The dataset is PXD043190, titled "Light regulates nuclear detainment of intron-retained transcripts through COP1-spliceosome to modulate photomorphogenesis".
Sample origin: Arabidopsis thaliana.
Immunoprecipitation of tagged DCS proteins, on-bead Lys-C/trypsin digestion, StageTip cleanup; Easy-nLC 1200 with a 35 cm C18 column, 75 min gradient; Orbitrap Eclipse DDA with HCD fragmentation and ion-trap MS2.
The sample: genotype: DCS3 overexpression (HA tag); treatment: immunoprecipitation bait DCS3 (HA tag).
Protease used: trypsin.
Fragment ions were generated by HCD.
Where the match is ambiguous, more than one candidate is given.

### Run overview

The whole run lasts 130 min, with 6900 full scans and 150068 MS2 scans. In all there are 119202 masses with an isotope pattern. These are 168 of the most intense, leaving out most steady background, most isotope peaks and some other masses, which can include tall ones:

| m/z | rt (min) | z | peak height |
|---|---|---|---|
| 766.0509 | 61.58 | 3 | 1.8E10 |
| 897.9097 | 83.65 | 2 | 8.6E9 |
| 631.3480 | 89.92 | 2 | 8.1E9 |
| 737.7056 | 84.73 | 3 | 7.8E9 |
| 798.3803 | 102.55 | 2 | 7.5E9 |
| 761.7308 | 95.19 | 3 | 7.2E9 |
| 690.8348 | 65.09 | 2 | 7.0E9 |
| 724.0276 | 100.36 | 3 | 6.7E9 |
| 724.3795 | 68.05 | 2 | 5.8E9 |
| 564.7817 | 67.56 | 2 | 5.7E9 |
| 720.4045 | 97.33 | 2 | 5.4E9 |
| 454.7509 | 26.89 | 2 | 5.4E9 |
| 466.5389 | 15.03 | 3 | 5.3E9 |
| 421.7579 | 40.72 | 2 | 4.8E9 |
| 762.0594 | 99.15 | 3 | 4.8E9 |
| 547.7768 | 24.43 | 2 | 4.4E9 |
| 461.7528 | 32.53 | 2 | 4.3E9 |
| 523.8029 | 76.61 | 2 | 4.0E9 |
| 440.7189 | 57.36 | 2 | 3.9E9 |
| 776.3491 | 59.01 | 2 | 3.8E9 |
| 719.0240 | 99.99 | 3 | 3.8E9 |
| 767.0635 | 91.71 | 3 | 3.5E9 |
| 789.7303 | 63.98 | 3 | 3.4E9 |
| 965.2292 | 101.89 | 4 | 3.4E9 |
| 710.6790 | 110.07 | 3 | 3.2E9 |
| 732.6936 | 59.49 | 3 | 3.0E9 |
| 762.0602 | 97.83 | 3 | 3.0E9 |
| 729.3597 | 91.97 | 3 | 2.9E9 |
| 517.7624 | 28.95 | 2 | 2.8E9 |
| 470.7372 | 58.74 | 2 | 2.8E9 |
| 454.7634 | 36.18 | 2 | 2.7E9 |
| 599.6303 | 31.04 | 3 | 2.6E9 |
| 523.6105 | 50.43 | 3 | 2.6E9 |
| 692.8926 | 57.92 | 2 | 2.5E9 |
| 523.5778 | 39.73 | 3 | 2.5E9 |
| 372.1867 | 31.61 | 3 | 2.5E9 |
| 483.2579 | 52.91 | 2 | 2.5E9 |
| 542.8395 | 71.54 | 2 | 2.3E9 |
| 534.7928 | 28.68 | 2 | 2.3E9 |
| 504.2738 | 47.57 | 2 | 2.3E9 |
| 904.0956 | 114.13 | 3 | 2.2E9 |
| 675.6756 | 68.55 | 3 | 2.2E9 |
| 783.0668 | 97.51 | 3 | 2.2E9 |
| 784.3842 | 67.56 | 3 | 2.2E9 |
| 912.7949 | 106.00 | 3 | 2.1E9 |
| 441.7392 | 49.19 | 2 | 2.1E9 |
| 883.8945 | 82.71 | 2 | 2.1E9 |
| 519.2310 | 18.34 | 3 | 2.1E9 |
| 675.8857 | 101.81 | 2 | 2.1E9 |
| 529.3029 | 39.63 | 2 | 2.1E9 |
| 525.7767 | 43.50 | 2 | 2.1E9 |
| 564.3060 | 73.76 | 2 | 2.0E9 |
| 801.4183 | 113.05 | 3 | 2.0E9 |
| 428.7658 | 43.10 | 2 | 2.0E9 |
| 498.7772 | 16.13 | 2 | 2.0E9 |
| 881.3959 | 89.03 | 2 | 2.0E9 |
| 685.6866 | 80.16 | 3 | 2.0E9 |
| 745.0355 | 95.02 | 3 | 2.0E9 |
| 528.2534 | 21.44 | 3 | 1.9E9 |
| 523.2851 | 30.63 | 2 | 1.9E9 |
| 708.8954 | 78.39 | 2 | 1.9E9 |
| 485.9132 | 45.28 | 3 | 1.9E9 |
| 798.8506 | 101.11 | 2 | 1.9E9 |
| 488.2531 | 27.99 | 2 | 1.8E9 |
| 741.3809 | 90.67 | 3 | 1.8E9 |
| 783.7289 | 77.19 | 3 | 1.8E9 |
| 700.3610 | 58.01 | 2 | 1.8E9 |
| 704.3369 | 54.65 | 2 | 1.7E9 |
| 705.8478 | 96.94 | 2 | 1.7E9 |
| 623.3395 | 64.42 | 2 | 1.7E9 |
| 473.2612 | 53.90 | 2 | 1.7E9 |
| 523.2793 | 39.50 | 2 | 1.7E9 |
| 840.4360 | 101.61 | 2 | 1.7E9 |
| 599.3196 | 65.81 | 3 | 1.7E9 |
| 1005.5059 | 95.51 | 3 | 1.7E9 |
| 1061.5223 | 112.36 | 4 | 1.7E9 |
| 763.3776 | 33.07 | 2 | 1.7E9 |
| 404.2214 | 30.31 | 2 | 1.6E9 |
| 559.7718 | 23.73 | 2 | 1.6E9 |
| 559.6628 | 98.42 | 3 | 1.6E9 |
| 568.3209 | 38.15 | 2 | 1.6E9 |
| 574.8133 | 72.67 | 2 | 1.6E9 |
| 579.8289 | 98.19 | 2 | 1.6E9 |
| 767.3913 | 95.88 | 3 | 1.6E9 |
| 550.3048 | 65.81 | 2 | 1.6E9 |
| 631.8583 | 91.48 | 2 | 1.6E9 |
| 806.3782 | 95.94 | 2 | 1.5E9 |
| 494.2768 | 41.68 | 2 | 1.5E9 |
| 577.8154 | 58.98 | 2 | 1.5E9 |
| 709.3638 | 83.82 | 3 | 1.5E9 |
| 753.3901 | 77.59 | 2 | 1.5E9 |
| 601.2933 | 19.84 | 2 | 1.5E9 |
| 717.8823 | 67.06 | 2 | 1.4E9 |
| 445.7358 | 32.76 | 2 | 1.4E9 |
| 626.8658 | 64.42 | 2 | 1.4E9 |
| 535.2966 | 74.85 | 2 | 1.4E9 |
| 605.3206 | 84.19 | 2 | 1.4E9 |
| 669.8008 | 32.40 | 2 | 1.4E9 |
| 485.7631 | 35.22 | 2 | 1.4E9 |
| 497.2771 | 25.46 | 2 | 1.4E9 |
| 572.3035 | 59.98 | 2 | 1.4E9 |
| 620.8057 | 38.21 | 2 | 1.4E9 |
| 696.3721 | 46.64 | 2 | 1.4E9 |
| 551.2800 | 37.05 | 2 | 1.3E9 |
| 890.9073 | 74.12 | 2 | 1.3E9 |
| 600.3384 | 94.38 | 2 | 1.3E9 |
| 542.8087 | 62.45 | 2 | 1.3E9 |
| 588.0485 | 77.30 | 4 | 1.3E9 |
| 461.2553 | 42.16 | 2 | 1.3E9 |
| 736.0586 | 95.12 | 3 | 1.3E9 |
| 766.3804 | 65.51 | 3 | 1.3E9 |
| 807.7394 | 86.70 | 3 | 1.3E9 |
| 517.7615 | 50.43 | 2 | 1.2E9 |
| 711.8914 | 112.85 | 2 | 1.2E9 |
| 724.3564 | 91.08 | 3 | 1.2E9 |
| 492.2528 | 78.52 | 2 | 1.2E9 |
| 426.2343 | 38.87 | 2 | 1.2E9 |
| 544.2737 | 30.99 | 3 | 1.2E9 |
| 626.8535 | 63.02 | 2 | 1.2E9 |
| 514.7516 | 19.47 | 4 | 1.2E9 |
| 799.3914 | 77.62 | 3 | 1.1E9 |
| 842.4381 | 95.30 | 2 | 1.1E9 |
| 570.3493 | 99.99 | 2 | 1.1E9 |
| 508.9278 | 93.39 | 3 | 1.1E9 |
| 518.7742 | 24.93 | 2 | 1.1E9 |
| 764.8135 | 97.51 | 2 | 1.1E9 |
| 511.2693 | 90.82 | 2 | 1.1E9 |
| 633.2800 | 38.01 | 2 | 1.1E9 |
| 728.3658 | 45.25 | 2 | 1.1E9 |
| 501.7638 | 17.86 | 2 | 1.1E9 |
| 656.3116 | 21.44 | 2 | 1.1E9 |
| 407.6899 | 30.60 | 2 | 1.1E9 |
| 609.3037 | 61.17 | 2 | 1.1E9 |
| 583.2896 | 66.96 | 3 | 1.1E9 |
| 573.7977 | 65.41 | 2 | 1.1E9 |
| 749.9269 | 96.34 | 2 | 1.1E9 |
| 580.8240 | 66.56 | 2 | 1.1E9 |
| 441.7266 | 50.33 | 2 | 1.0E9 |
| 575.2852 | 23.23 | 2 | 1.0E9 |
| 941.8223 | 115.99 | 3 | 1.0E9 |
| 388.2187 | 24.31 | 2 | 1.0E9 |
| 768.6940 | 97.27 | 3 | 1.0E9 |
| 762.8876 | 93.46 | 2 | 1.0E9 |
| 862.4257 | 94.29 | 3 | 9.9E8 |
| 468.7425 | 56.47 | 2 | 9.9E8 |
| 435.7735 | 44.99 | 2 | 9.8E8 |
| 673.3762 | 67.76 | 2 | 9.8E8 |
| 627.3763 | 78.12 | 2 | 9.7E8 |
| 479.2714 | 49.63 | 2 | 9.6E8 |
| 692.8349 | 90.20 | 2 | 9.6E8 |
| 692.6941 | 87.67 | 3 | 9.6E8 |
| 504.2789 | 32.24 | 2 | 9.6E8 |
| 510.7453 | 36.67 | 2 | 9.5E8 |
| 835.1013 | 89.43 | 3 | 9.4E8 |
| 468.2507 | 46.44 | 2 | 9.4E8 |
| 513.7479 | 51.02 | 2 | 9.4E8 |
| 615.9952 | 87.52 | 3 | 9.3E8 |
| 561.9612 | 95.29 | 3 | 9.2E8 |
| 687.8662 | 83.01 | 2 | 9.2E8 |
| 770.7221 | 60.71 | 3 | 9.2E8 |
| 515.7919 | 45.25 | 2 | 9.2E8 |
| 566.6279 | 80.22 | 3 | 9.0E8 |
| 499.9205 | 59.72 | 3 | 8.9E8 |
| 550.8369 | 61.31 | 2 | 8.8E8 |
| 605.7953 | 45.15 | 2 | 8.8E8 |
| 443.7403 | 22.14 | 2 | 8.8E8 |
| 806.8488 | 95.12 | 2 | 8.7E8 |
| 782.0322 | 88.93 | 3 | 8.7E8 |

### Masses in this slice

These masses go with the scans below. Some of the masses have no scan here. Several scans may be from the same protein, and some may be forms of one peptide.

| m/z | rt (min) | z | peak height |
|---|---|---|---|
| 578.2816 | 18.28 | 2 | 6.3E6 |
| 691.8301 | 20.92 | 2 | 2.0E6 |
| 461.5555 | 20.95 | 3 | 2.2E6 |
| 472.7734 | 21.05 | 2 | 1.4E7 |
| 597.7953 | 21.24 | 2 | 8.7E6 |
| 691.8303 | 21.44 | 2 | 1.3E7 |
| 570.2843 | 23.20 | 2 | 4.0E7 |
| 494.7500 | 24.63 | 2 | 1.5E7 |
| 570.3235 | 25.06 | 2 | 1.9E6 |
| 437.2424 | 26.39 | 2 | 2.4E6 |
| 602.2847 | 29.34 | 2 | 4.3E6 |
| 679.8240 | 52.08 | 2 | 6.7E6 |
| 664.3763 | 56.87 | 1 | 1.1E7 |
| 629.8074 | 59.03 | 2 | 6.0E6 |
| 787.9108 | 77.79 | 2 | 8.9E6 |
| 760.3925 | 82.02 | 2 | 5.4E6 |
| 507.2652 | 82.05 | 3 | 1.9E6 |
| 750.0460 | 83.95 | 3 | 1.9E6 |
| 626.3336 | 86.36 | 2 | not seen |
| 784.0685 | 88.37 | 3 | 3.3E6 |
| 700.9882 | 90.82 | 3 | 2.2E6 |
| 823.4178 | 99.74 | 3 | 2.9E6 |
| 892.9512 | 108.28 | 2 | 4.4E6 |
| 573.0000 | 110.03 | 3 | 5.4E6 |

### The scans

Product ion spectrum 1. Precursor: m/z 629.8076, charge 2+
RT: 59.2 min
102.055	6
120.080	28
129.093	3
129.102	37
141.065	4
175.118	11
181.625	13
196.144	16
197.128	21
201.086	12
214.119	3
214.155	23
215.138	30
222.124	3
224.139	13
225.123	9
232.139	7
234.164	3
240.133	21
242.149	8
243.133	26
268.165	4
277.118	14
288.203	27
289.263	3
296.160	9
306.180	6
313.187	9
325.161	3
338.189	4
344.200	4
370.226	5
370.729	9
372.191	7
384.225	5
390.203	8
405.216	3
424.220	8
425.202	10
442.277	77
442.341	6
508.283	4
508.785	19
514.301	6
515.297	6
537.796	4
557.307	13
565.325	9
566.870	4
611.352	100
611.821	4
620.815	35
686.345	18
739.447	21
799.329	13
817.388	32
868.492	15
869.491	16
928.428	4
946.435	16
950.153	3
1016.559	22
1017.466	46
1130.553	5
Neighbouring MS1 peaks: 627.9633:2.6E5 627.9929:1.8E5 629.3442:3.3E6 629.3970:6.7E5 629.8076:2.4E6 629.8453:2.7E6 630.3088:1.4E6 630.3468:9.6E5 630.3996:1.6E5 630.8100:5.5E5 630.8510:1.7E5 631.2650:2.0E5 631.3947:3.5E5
Fragment matches:
y1	175.118
y2	232.139
y4	442.277
y5	557.307
y6	686.345
y7	817.388
y8	946.435
y9	1017.466
y10	1130.553
b2	242.149
b3	313.187
y8-H2O	928.428
b2-H2O	224.139
b2-NH3	225.123
b3-NH3	296.160
b4-H2O	424.220
b4-NH3	425.202
b7-H2O	799.329
a2	214.155
int PIG	268.165
immonium E	102.055
Interpretation: QLAEMEDPIGR
P(correct): 0.99
Protein: Delta-1-pyrroline-5-carboxylate synthase B (P5CSB, P54888)
Likely interfering peptide: ELFEKPPELR [z=2] - b2 243.133, y2 288.203, b3 390.203, y4 514.301, y5 611.352, y6 739.447, y7 868.492

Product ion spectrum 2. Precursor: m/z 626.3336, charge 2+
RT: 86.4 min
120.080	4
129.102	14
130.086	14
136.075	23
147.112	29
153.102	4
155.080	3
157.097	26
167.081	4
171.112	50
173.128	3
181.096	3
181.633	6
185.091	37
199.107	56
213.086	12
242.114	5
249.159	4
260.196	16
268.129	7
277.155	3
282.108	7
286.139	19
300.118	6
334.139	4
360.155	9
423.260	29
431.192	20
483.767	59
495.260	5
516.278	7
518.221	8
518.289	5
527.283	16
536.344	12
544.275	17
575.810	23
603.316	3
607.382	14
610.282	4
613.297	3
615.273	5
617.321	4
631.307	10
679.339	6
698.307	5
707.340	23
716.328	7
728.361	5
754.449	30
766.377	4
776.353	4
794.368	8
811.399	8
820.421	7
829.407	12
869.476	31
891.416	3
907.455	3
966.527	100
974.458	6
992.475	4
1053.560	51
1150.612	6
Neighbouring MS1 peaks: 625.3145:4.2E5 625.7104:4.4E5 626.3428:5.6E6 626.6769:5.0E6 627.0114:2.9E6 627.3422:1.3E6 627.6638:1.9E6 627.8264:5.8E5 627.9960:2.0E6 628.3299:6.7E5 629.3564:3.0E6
Fragment matches:
y1	147.112
y2	260.196
y3	423.260
y4	536.344
y5	607.382
y6	754.449
y7	869.476
y8	966.527
y8 2+	483.767
y9	1053.560
y9 2+	527.283
y10	1150.612
y10 2+	575.810
b2	199.107
b3	286.139
b7	716.328
b8	829.407
b9	992.475
y1-H2O	129.102
y1-NH3	130.086
b2-H2O	181.096
b3-H2O	268.129
b7-H2O	698.307
b8-H2O	811.399
b9-H2O	974.458
a2	171.112
int PS-CO	157.097
int PS-H2O	167.081
int PS	185.091
int PD	213.086
int IY-CO	249.159
int IY	277.155
int SPD-H2O	282.108
int SPD	300.118
int DFA	334.139
int PDF	360.155
int PDFA	431.192
int FAIY	495.260
int PDFAI	544.275
int PSPDFA	615.273
int PDFAIY	707.340
immonium F	120.080
immonium Y	136.075
Interpretation: TPSPDFAIYIK
P(correct): 0.99
Protein: Phosphoethanolamine N-methyltransferase 3 (NMT3, Q9C6B9)

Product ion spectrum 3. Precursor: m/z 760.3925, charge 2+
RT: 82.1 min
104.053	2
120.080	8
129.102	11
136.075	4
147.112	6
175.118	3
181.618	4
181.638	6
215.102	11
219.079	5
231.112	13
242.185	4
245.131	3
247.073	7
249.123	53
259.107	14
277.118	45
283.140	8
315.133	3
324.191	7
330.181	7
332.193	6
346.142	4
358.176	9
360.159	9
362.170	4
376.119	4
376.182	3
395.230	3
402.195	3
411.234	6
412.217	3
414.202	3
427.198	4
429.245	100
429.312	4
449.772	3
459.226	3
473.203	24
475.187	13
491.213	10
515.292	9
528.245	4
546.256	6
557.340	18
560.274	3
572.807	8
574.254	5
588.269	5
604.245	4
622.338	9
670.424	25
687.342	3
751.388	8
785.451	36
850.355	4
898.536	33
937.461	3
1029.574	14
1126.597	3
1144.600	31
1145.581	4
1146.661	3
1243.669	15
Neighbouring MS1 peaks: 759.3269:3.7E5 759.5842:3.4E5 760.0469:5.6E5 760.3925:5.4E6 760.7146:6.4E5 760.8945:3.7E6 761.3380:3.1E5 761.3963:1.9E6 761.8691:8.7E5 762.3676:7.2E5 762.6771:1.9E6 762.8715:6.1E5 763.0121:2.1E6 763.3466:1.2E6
Fragment matches:
y1	147.112
y3	332.193
y4	429.245
y5	557.340
y6	670.424
y7	785.451
y8	898.536
y8 2+	449.772
y9	1029.574
y9 2+	515.292
y10	1144.600
y10 2+	572.807
y11	1243.669
y11 2+	622.338
b2	277.118
b4	491.213
b12 2+	687.342
y1-H2O	129.102
y4-H2O	411.234
y4-NH3	412.217
y10-H2O	1126.597
b2-H2O	259.107
b3-H2O	358.176
b4-H2O	473.203
b5-H2O	604.245
a2	249.123
p-H2O 2+	751.388
int VD	215.102
int DM-CO	219.079
int LK	242.185
int ML	245.131
int DM	247.073
int PGQ	283.140
int VDM	346.142
int DML	360.159
int FVD	362.170
int VDML	459.226
int DMLD	475.187
immonium M	104.053
immonium F	120.080
Interpretation: EFVDMLDLKPGQK
P(correct): 0.99
Protein: Phosphoethanolamine N-methyltransferase 3 (NMT3, Q9C6B9)

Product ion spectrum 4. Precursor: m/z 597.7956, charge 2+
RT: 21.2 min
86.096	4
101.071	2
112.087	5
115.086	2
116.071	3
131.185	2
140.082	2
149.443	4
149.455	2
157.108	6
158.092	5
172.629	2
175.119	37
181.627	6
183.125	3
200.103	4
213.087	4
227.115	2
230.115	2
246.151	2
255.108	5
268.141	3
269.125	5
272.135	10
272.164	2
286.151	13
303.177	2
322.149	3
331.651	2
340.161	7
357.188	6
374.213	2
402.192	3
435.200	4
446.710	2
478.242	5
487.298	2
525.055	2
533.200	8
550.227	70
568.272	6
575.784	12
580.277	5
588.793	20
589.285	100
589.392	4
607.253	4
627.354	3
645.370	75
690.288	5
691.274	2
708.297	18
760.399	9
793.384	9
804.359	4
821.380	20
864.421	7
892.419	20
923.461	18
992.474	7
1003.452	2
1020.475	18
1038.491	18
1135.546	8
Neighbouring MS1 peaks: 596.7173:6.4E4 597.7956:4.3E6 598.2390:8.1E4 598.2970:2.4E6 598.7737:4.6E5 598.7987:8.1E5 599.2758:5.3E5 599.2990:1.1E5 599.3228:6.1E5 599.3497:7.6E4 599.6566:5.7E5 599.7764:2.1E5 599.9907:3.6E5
Fragment matches:
y1	175.119
y2	303.177
y3	374.213
y4	487.298
y6	645.370
y7	760.399
y8	923.461
y9	1038.491
b2	272.135
b3	435.200
b4	550.227
b5	607.253
b6	708.297
b7	821.380
b8	892.419
b8 2+	446.710
b9	1020.475
y1-H2O	157.108
y1-NH3	158.092
y2-NH3	286.151
y3-NH3	357.188
y6-H2O	627.354
b2-NH3	255.108
b4-NH3	533.200
b6-H2O	690.288
b6-NH3	691.274
b7-NH3	804.359
b7-H2O 2+	402.192
b9-NH3	1003.452
a7	793.384
a8	864.421
p-H2O 2+	588.793
p-NH3 2+	589.285
int AQ	200.103
immonium L/I	86.096
immonium Q	101.071
immonium R-NH3	112.087
Interpretation: RDYDGTLAQR
P(correct): 0.99
Protein: ATP-dependent Clp protease proteolytic subunit-related protein 1, chloroplastic (CLPR1, Q9XJ35)

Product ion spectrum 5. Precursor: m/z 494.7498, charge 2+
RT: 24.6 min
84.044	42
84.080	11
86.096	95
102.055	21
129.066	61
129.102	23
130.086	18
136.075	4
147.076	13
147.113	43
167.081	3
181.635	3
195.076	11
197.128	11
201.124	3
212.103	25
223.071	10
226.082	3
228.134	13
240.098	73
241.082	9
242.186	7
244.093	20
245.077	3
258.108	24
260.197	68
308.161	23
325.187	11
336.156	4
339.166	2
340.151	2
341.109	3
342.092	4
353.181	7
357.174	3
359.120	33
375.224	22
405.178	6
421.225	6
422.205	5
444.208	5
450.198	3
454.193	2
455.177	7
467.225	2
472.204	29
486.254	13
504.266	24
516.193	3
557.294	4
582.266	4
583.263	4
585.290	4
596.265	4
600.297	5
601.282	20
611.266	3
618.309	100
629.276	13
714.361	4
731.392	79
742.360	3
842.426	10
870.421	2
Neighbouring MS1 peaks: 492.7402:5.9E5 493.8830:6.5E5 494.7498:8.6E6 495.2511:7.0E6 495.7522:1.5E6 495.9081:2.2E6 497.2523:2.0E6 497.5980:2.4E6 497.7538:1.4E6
Fragment matches:
y1	147.113
y2	260.197
y3	375.224
y4	504.266
y5	618.309
y6	731.392
b2	258.108
y1-H2O	129.102
y1-NH3	130.086
y2-H2O	242.186
y4-H2O	486.254
y5-H2O	600.297
y5-NH3	601.282
y6-NH3	714.361
y7-NH3	842.426
y7-H2O 2+	421.225
b2-H2O	240.098
b2-NH3	241.082
b3-H2O	353.181
b4-H2O	467.225
b5-H2O	596.265
a1	102.055
int NE-H2O	226.082
int IN	228.134
int NE	244.093
int ED	245.077
int INE-H2O	339.166
int NED-H2O	341.109
int INE	357.174
int NED	359.120
int INED	472.204
immonium E-H2O	84.044
immonium K-NH3	84.080
immonium L/I	86.096
Interpretation: EQINEDIK
P(correct): 0.99
Protein: ATP-dependent Clp protease proteolytic subunit-related protein 1, chloroplastic (CLPR1, Q9XJ35)

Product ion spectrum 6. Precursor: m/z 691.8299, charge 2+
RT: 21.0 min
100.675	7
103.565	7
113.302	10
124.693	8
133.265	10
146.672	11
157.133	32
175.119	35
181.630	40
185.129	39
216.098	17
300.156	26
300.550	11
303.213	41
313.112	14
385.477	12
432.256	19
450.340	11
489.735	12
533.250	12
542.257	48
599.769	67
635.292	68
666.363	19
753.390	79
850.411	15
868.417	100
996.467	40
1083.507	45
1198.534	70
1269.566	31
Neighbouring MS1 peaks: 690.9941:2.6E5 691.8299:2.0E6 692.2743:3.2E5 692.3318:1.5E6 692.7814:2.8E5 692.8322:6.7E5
Fragment matches:
y1	175.119
y2	303.213
y3	432.256
y5	666.363
y6	753.390
y7	868.417
y8	996.467
y9	1083.507
y9 2+	542.257
y10	1198.534
y10 2+	599.769
y11	1269.566
y11 2+	635.292
b2	185.129
b3	300.156
y7-H2O	850.411
y8-H2O 2+	489.735
y9-H2O 2+	533.250
a2	157.133
int SQ	216.098
Interpretation: IADSQDSSFEKR
P(correct): 0.99
Protein: ATP-dependent Clp protease proteolytic subunit-related protein 1, chloroplastic (CLPR1, Q9XJ35)

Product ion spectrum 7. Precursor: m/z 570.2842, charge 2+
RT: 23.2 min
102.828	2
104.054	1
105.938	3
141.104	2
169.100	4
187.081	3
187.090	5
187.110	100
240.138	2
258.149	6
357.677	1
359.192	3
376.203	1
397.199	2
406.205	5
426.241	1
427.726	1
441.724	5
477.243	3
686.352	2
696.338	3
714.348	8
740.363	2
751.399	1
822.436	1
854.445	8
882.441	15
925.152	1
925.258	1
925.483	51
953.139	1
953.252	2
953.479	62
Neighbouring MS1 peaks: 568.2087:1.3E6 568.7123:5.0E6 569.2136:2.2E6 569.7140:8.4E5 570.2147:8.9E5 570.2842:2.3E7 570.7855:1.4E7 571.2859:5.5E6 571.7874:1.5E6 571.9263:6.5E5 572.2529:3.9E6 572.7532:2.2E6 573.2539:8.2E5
Fragment matches:
y2	187.110
y3	258.149
y5	426.241
b3	359.192
b8	714.348
b8 2+	357.677
b9 2+	406.205
b10	882.441
b10 2+	441.724
b11	953.479
b11 2+	477.243
y2-H2O	169.100
y3-H2O	240.138
b8-H2O	696.338
b9-H2O 2+	397.199
a8	686.352
a10	854.445
a11	925.483
immonium M	104.054
Interpretation: AMRPGGGSPAAPA
P(correct): 0.90
Protein: ATP-dependent Clp protease proteolytic subunit-related protein 1, chloroplastic (CLPR1, Q9XJ35)

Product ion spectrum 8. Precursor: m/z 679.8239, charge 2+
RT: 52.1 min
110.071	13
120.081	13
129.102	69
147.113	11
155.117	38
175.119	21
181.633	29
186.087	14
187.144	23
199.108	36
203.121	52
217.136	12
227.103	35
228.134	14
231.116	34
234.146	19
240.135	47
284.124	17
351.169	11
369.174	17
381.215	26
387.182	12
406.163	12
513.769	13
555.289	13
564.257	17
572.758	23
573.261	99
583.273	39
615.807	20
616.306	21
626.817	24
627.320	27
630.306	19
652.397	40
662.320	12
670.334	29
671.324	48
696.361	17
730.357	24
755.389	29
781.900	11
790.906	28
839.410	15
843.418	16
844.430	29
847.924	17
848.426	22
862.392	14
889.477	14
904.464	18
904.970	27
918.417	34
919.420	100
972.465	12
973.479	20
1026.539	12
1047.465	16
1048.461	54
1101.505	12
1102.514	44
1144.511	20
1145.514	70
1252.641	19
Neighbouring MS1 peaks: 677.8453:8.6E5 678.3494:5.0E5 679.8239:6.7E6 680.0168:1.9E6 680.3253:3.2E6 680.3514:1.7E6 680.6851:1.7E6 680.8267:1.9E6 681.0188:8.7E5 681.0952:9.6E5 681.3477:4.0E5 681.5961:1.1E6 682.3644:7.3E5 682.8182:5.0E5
Fragment matches:
y1	147.113
y2	234.146
y3	381.215
y5	583.273
y6	696.361
y7	843.418
y8	972.465
y9	1101.505
b3	387.182
y1-H2O	129.102
b2-H2O	240.135
b3-H2O	369.174
p-NH3 2+	671.324
immonium F	120.081
Interpretation: EKEEFISDFSK
P(correct): 0.99
Protein: Phosphoethanolamine N-methyltransferase 3 (NMT3, Q9C6B9)

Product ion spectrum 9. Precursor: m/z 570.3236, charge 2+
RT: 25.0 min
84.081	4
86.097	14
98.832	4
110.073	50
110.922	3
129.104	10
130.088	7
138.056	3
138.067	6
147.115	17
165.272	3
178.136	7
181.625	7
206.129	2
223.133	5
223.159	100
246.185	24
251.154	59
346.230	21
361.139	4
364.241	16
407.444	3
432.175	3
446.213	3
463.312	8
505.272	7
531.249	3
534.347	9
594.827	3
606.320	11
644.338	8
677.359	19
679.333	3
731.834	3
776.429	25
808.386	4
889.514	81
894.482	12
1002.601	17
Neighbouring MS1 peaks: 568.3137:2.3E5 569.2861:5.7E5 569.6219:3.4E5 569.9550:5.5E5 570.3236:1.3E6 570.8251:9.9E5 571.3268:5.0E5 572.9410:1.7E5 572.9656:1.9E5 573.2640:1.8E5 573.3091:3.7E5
Fragment matches:
y1	147.115
y2	246.185
y5	505.272
y6	606.320
y7	677.359
y8	776.429
y9	889.514
y10	1002.601
b2	251.154
b3	364.241
b4	463.312
b5	534.347
b9	894.482
y1-H2O	129.104
y1-NH3	130.088
b3-H2O	346.230
a2	223.159
int TGSD	361.139
immonium K-NH3	84.081
immonium L/I	86.097
immonium H	110.073
Interpretation: HIIVATGSDVK
P(correct): 0.99
Protein: Dihydrolipoyl dehydrogenase 1, mitochondrial (LPD1, Q9M5K3) (or a close relative)

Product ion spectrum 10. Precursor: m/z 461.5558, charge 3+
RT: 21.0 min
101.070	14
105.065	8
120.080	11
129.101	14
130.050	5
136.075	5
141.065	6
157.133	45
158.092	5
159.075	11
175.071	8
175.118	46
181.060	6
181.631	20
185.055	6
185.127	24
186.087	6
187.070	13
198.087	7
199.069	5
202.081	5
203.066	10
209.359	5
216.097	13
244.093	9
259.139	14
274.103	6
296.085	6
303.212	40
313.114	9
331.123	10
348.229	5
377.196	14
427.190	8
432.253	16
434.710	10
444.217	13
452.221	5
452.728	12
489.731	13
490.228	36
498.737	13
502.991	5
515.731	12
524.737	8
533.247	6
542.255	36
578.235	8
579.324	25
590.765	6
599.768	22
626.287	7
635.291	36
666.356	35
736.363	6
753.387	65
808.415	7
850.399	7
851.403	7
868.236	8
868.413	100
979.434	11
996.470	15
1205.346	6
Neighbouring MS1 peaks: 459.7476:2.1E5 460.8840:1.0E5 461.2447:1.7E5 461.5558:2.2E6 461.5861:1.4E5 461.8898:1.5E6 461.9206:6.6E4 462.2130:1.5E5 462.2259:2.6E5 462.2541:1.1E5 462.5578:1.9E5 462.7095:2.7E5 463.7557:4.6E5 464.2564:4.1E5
The same neutral mass as scan 6, at another charge and at about the same time. Recurring here: that scan's y3, y5, y6, y7, y8, y9 2+, y10 2+ and y11 2+.
Fragment matches:
y1	175.118
y2	303.212
y3	432.253
y4	579.324
y5	666.356
y6	753.387
y6 2+	377.196
y7	868.413
y7 2+	434.710
y8	996.470
y8 2+	498.737
y9 2+	542.255
y10 2+	599.768
y11 2+	635.291
b2	185.127
y1-NH3	158.092
y6-NH3	736.363
y7-H2O	850.399
y8-H2O 2+	489.731
y8-NH3 2+	490.228
y9-H2O 2+	533.247
y10-H2O 2+	590.765
y11-H2O 2+	626.287
a2	157.133
int AD-CO	159.075
int SS	175.071
int DS-H2O	185.055
int AD	187.070
int SQ-H2O	198.087
int DS	203.066
int SQ	216.097
int QD	244.093
int ADS	274.103
int DSQ-H2O	313.114
int DSQ	331.123
immonium Q	101.070
immonium F	120.080
y7-H2O 13C	851.403
Interpretation: IADSQDSSFEKR
P(correct): 0.99
Protein: ATP-dependent Clp protease proteolytic subunit-related protein 1, chloroplastic (CLPR1, Q9XJ35)

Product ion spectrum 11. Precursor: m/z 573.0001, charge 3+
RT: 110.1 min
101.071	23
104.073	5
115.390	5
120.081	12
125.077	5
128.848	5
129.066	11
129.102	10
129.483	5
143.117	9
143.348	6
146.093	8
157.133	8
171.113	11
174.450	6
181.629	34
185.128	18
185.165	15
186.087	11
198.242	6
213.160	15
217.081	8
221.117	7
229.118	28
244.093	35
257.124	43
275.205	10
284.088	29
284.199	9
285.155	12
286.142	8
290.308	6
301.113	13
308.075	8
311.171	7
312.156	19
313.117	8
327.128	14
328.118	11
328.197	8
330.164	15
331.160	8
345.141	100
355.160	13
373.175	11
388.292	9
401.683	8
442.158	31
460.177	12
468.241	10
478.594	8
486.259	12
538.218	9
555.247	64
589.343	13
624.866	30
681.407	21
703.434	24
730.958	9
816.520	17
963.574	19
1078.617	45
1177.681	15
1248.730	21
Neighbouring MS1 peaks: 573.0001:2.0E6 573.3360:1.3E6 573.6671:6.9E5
Fragment matches:
y2	275.205
y3	388.292
y6	703.434
y7	816.520
y8	963.574
y9	1078.617
y10	1177.681
y10 2+	589.343
y11	1248.730
y11 2+	624.866
y12 2+	681.407
b2	129.066
b3	257.124
y1-H2O	129.102
a2	101.071
int VIA	284.199
int GQV	285.155
int IES-H2O	312.156
int IES	330.164
immonium F	120.081
Interpretation: AGQVIAVDFIESVIKK
P(correct): 0.99
Protein: Phosphoethanolamine N-methyltransferase 3 (NMT3, Q9C6B9)

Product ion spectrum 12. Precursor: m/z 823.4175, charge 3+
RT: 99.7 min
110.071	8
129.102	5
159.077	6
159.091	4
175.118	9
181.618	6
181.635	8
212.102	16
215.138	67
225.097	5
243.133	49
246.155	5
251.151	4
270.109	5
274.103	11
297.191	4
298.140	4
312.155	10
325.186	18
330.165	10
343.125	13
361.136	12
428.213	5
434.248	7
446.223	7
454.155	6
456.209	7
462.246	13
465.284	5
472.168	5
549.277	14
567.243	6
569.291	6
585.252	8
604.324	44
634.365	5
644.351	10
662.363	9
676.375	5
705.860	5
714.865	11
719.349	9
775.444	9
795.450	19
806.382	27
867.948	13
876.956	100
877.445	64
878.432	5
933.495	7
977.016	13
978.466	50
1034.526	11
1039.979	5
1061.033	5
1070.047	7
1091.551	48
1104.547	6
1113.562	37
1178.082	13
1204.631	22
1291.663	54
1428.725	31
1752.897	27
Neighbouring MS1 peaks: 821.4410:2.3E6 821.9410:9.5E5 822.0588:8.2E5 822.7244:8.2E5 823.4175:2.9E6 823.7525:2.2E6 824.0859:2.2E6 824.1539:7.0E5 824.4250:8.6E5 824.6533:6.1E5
Fragment matches:
y1	175.118
y2	246.155
y6	604.324
y7	719.349
y8	806.382
y10	978.466
y11	1091.551
y12	1204.631
y13	1291.663
y14	1428.725
y14 2+	714.865
y17	1752.897
y17 2+	876.956
y18 2+	933.495
y19 2+	977.016
y20 2+	1034.526
y21 2+	1070.047
y22 2+	1113.562
y23 2+	1178.082
b2	243.133
b3	330.165
y14-H2O 2+	705.860
y17-H2O 2+	867.948
y21-H2O 2+	1061.033
y22-H2O 2+	1104.547
b3-H2O	312.155
b6-H2O	585.252
a2	215.138
int SA	159.077
int PN	212.102
int HS	225.097
int LH	251.151
int SAD	274.103
int IPN	325.186
int SADS	361.136
int PNLH	462.246
int PNLHS	549.277
int PNLHSI	662.363
immonium H	110.071
Interpretation: IESADSIPNLHSIITASDGAMVAR
P(correct): 0.99
Protein: Plastidial pyruvate kinase 2 (PKP2, Q9FLW9)

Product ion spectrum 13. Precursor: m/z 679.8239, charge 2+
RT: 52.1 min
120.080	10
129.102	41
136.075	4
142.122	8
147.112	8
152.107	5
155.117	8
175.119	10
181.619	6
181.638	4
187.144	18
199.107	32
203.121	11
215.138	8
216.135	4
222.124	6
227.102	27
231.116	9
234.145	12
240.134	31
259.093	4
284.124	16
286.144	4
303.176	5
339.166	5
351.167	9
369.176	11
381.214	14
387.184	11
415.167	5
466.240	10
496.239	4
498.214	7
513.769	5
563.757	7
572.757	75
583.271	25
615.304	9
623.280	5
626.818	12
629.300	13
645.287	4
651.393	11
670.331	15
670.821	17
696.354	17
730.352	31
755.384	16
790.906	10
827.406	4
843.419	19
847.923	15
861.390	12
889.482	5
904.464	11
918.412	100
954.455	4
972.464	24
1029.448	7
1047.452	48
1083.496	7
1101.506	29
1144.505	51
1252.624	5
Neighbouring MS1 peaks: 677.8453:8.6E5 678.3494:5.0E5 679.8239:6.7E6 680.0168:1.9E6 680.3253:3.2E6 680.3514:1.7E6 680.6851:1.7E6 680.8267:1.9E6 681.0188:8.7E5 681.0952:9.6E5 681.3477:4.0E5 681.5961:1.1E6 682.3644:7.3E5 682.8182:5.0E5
Same precursor as scan 8 and at about the same time. Recurring here: that scan's y1, y2, y3, y5, y6, y7, y8 and y9.
Fragment matches:
y1	147.112
y2	234.145
y3	381.214
y4	496.239
y5	583.271
y6	696.354
y7	843.419
y8	972.464
y9	1101.506
y10 2+	615.304
b3	387.184
y1-H2O	129.102
y2-H2O	216.135
y8-H2O	954.455
y9-H2O	1083.496
b2-H2O	240.134
b3-H2O	369.176
b4-H2O	498.214
b5-H2O	645.287
p-H2O 2+	670.821
immonium F	120.080
Interpretation: EKEEFISDFSK
P(correct): 0.99
Protein: Phosphoethanolamine N-methyltransferase 3 (NMT3, Q9C6B9)

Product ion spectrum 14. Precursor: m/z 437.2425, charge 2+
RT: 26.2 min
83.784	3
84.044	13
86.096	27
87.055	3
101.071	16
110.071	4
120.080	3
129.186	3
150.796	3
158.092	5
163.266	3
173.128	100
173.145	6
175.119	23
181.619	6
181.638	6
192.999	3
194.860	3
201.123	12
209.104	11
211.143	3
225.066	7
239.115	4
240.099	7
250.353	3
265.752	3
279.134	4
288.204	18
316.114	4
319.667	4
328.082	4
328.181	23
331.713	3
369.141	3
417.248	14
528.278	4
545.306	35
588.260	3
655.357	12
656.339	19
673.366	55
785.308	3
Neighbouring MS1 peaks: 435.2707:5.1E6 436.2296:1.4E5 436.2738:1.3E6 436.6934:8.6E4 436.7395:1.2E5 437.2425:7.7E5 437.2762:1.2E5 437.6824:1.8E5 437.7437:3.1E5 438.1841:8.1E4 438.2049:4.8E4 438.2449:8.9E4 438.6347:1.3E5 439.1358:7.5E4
Fragment matches:
y1	175.119
y2	288.204
y5	545.306
y6	673.366
b2	201.123
y1-NH3	158.092
y5-NH3	528.278
y6-H2O	655.357
y6-NH3	656.339
y6-H2O 2+	328.181
a2	173.128
immonium E-H2O	84.044
immonium L/I	86.096
immonium Q	101.071
Interpretation: TVQAEGIR
P(correct): 0.60
Protein: Protein RETICULATA-RELATED 5, chloroplastic (RER5, Q9SIY5) (or a close relative), if the peptide is right

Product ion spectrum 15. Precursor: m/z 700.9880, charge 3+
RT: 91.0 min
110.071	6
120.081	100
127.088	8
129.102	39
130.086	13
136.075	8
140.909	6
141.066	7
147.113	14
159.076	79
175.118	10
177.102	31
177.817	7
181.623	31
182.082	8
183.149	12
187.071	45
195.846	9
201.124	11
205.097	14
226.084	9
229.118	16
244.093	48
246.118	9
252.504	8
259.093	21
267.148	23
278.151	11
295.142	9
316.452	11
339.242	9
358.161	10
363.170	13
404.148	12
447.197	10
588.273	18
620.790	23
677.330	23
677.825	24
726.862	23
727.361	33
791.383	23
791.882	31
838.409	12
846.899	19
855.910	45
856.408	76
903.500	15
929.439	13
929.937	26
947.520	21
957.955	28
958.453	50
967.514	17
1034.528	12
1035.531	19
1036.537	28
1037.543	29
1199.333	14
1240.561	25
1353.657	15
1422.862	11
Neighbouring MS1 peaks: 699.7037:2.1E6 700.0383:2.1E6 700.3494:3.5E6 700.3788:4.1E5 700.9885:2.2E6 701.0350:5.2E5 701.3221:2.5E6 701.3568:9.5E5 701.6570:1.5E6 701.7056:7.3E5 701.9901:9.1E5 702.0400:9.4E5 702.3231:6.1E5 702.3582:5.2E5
Fragment matches:
y1	147.113
y2	278.151
y10	1240.561
y10 2+	620.790
y11	1353.657
y11 2+	677.330
y12 2+	726.862
y13 2+	791.383
y14 2+	855.910
y15 2+	929.439
y16 2+	957.955
b2	187.071
b3	244.093
y1-H2O	129.102
y1-NH3	130.086
y14-H2O 2+	846.899
b3-H2O	226.084
a2	159.076
int GF-CO	177.102
int EV-CO	201.124
int GF	205.097
int EV	229.118
int EE	259.093
int EEV	358.161
immonium F	120.081
y12 2+ 13C	727.361
y13 2+ 13C	791.882
y14 2+ 13C	856.408
y15 2+ 13C	929.937
y16 2+ 13C	958.453
Interpretation: DAGFEEVIAEDRTDQFMK
P(correct): 0.99
Protein: Phosphoethanolamine N-methyltransferase 3 (NMT3, Q9C6B9)

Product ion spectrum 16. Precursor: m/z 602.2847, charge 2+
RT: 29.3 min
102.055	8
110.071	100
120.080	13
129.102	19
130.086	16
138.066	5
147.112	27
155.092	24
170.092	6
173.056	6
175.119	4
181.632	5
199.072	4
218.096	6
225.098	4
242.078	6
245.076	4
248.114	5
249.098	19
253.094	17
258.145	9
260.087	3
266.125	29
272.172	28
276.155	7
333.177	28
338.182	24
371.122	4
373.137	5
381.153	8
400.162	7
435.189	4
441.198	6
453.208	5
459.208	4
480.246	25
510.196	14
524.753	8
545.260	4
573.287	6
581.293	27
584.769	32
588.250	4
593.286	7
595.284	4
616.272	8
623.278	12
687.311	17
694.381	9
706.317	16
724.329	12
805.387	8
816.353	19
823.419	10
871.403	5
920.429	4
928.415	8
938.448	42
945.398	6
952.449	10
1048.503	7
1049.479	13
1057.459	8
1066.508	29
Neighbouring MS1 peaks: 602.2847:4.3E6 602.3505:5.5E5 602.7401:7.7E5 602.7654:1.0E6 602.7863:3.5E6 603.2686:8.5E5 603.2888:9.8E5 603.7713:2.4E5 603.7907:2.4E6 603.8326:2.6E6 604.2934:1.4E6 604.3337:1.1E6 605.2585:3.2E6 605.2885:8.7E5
Fragment matches:
y1	147.112
y2	276.155
y3	333.177
y4	480.246
y5	581.293
y6	694.381
y7	823.419
y8	938.448
y9	1066.508
b2	266.125
b3	381.153
b4	510.196
b5	623.278
b6	724.329
b7	871.403
b8	928.415
b9	1057.459
y1-H2O	129.102
y1-NH3	130.086
y2-H2O	258.145
y8-H2O	920.429
y9-H2O	1048.503
y9-NH3	1049.479
y9-H2O 2+	524.753
b2-H2O	248.114
b2-NH3	249.098
b6-H2O	706.317
a5	595.284
p-H2O 2+	593.286
int DE	245.076
int QDE	373.137
int TFGE	435.189
int DEIT	459.208
immonium E	102.055
immonium H	110.071
immonium F	120.080
Interpretation: HQDEITFGEK
P(correct): 0.99
Protein: Delta-1-pyrroline-5-carboxylate synthase B (P5CSB, P54888)

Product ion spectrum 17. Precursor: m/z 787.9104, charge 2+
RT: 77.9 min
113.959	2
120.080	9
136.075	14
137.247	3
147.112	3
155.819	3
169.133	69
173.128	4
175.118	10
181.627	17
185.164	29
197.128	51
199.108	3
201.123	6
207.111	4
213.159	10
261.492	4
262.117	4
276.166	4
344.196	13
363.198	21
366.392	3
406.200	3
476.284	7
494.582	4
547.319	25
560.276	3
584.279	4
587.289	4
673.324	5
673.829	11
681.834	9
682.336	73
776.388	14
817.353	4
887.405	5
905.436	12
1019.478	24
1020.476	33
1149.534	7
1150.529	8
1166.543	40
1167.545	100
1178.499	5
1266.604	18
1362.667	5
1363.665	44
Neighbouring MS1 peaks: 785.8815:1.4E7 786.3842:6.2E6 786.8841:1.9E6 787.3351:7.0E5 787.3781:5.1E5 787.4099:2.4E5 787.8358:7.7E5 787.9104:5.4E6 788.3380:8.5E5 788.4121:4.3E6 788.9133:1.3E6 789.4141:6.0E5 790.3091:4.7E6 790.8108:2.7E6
Fragment matches:
y1	175.118
y2	276.166
y3	363.198
y4	476.284
y5	547.319
y7	776.388
y8	905.436
y9	1019.478
y10	1166.543
y12	1362.667
y12 2+	681.834
b2	213.159
y10-NH3	1149.534
y12-NH3 2+	673.324
a2	185.164
int PVF	344.196
immonium F	120.080
y10-NH3 13C	1150.529
Interpretation: VIPVFNENDAISTR
P(correct): 0.99
Protein: Delta-1-pyrroline-5-carboxylate synthase B (P5CSB, P54888)

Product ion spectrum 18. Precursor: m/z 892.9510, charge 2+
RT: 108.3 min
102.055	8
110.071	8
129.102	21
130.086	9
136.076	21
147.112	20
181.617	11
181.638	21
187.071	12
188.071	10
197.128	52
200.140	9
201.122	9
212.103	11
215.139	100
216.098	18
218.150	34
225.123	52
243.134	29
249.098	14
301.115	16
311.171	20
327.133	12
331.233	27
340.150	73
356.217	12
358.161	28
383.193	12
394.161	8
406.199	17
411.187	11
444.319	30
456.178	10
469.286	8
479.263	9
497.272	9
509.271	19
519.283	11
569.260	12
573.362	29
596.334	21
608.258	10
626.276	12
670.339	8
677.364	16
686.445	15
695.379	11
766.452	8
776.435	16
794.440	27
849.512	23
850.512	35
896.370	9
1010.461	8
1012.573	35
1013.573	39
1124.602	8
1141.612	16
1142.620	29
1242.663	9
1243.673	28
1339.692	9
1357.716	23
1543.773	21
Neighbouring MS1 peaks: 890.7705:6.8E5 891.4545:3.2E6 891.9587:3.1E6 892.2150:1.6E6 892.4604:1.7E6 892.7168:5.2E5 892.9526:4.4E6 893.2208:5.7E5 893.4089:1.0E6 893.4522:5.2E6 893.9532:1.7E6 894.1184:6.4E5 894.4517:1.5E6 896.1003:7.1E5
Fragment matches:
y1	147.112
y2	218.150
y3	331.233
y4	444.319
y5	573.362
y6	686.445
y7	849.512
y8	1012.573
y9	1141.612
y10	1242.663
b2	243.134
b3	358.161
y1-H2O	129.102
y1-NH3	130.086
y2-H2O	200.140
y2-NH3	201.122
y11-NH3 2+	670.339
b2-H2O	225.123
b3-H2O	340.150
b4-H2O	411.187
b6-H2O	626.276
a1	102.055
a2	215.139
int DA	187.071
int NT	216.098
int DAN	301.115
int YY	327.133
int IEL	356.217
int TEY	394.161
int YIE	406.199
int EYY	456.178
int YIEL	519.283
int EYYI	569.260
immonium Y	136.076
y8 13C	1013.573
Interpretation: ELDANTEYYIELLAK
P(correct): 0.99
Protein: ATP-dependent Clp protease proteolytic subunit-related protein 1, chloroplastic (CLPR1, Q9XJ35)

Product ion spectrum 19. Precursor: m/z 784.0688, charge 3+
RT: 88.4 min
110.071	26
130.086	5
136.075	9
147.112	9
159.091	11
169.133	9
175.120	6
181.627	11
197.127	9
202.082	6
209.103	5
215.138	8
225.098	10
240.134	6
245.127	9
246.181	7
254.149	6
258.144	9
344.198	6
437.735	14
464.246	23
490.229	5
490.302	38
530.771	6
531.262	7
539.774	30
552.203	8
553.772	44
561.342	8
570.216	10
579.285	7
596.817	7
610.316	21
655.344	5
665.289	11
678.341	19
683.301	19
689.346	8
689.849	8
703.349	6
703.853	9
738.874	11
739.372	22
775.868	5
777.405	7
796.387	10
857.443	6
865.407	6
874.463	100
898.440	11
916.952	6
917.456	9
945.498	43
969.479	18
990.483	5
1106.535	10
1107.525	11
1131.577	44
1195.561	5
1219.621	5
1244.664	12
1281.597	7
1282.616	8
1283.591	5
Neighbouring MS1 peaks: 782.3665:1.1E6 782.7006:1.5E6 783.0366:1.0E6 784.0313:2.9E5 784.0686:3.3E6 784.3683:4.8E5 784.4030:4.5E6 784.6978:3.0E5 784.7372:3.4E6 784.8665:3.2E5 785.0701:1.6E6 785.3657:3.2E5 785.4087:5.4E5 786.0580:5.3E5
Fragment matches:
y1	175.120
y4	464.246
y6	678.341
y7	777.405
y8	874.463
y8 2+	437.735
y9	945.498
y10	1131.577
y11	1244.664
y16 2+	916.952
y17 2+	990.483
b3	258.144
b8	898.440
b9	969.479
b10	1106.535
b10 2+	553.772
b11	1219.621
b11 2+	610.316
b12 2+	703.349
b13 2+	738.874
y2-NH3	245.127
y8-NH3	857.443
b3-H2O	240.134
int PV-CO	169.133
int PV	197.127
int AH	209.103
int TL	215.138
immonium H	110.071
immonium W	159.091
b12 2+ 13C	703.853
y16 2+ 13C	917.456
Interpretation: VGTLFHQDAHLWAPVVDTTSR
P(correct): 0.99
Protein: Delta-1-pyrroline-5-carboxylate synthase B (P5CSB, P54888)

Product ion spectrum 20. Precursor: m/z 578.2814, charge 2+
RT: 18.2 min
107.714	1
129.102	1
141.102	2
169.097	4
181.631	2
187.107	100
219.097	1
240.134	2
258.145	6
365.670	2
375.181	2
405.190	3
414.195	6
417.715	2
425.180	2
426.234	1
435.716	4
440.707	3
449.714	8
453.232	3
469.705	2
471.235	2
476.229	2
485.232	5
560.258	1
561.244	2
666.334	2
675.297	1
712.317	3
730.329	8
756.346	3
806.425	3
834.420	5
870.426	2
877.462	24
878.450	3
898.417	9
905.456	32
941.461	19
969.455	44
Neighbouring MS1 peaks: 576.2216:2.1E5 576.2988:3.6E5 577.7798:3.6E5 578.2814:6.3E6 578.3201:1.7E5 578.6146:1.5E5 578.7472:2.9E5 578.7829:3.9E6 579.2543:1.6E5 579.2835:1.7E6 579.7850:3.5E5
Compared with scan 7, the neutral mass is about 15.99 Da heavier. The peaks in common include that scan's y2, y3 and y5. Moved by the same mass, divided by the ion's charge: that scan's b3 to 375.181, b8 to 730.329, b8 2+ to 365.670, b9 2+ to 414.195, b10 to 898.417.
Fragment matches:
y2	187.107
y3	258.145
y5	426.234
b3	375.181
b8	730.329
b8 2+	365.670
b9 2+	414.195
b10	898.417
b10 2+	449.714
b11	969.455
b11 2+	485.232
y2-H2O	169.097
y3-H2O	240.134
b8-CH4SO	666.334
b8-H2O	712.317
b9-H2O 2+	405.190
b10-CH4SO	834.420
b10-H2O 2+	440.707
b11-CH4SO	905.456
b11-H2O 2+	476.229
a10	870.426
a11	941.461
Interpretation: AM[Oxidation]RPGGGSPAAPA
P(correct): 0.85
Protein: ATP-dependent Clp protease proteolytic subunit-related protein 1, chloroplastic (CLPR1, Q9XJ35)

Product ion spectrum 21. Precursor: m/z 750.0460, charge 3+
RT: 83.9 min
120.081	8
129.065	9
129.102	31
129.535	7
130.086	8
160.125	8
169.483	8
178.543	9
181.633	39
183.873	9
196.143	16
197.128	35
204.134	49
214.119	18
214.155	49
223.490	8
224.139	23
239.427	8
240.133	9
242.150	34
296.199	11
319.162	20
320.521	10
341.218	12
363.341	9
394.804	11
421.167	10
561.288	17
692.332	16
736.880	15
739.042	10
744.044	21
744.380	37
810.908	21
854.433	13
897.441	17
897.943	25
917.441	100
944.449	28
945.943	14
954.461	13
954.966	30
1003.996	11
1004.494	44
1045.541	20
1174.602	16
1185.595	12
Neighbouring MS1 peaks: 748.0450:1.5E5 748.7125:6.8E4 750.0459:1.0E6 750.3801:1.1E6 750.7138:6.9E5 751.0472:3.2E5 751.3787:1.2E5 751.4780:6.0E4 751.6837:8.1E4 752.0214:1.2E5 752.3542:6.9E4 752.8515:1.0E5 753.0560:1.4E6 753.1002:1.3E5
Fragment matches:
y2	204.134
y3	319.162
y5	561.288
y6	692.332
y8	917.441
y9	1045.541
y13 2+	736.880
y16 2+	897.441
y17 2+	954.461
y18 2+	1003.996
b2	242.150
b3	341.218
y1-H2O	129.102
y1-NH3	130.086
y17-NH3 2+	945.943
b2-H2O	224.139
b9-H2O	944.449
b11-H2O	1185.595
a2	214.155
p-H2O 3+	744.044
int VN	214.119
immonium F	120.081
p-H2O 3+ 13C	744.380
y16 2+ 13C	897.943
Interpretation: QLVNSSFADLQKPQMELDGK
P(correct): 0.99
Protein: Delta-1-pyrroline-5-carboxylate synthase B (P5CSB, P54888)

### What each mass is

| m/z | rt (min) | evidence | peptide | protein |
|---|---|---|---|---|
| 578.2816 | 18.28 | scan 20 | AM[Oxidation]RPGGGSPAAPA | CLPR1 |
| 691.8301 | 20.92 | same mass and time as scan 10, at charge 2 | IADSQDSSFEKR | CLPR1 |
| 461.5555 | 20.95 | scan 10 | IADSQDSSFEKR | CLPR1 |
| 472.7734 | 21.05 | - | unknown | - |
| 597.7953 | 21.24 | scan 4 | RDYDGTLAQR | CLPR1 |
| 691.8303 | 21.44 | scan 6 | IADSQDSSFEKR | CLPR1 |
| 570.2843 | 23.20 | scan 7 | AMRPGGGSPAAPA | CLPR1 |
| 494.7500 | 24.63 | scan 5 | EQINEDIK | CLPR1 |
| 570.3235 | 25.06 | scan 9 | HIIVATGSDVK | LPD1 (or a close relative) |
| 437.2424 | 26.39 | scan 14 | TVQAEGIR (uncertain) | RER5 (or a close relative), if the peptide is right |
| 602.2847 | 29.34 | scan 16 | HQDEITFGEK | P5CSB |
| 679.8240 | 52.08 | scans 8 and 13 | EKEEFISDFSK | NMT3 |
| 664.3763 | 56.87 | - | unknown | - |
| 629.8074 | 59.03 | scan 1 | QLAEMEDPIGR | P5CSB |
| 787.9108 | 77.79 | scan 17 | VIPVFNENDAISTR | P5CSB |
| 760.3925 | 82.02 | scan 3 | EFVDMLDLKPGQK | NMT3 |
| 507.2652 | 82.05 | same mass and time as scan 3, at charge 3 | EFVDMLDLKPGQK | NMT3 |
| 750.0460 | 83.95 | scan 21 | QLVNSSFADLQKPQMELDGK | P5CSB |
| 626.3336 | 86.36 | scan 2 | TPSPDFAIYIK | NMT3 |
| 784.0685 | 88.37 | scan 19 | VGTLFHQDAHLWAPVVDTTSR | P5CSB |
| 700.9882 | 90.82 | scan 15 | DAGFEEVIAEDRTDQFMK | NMT3 |
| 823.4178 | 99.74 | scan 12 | IESADSIPNLHSIITASDGAMVAR | PKP2 |
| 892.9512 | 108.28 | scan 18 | ELDANTEYYIELLAK | CLPR1 |
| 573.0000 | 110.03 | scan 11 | AGQVIAVDFIESVIKK | NMT3 |

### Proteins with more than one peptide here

- Scans 1, 16, 17, 19 and 21: 5 peptides of Delta-1-pyrroline-5-carboxylate synthase B (P5CSB, P54888). These scans cover residues 74-93, 149-162, 222-231, 276-296 and 375-385 of its 726 residues.
- Scans 2, 3, 8, 11, 13 and 15: 5 peptides of Phosphoethanolamine N-methyltransferase 3 (NMT3, Q9C6B9). These scans cover residues 74-89, 272-284, 391-401, 419-436 and 448-458 of its 490 residues.
- Scans 4, 5, 6, 7, 10, 18 and 20: 5 peptides of ATP-dependent Clp protease proteolytic subunit-related protein 1, chloroplastic (CLPR1, Q9XJ35). These scans cover residues 304-318, 325-332 and 351-384 of its 387 residues.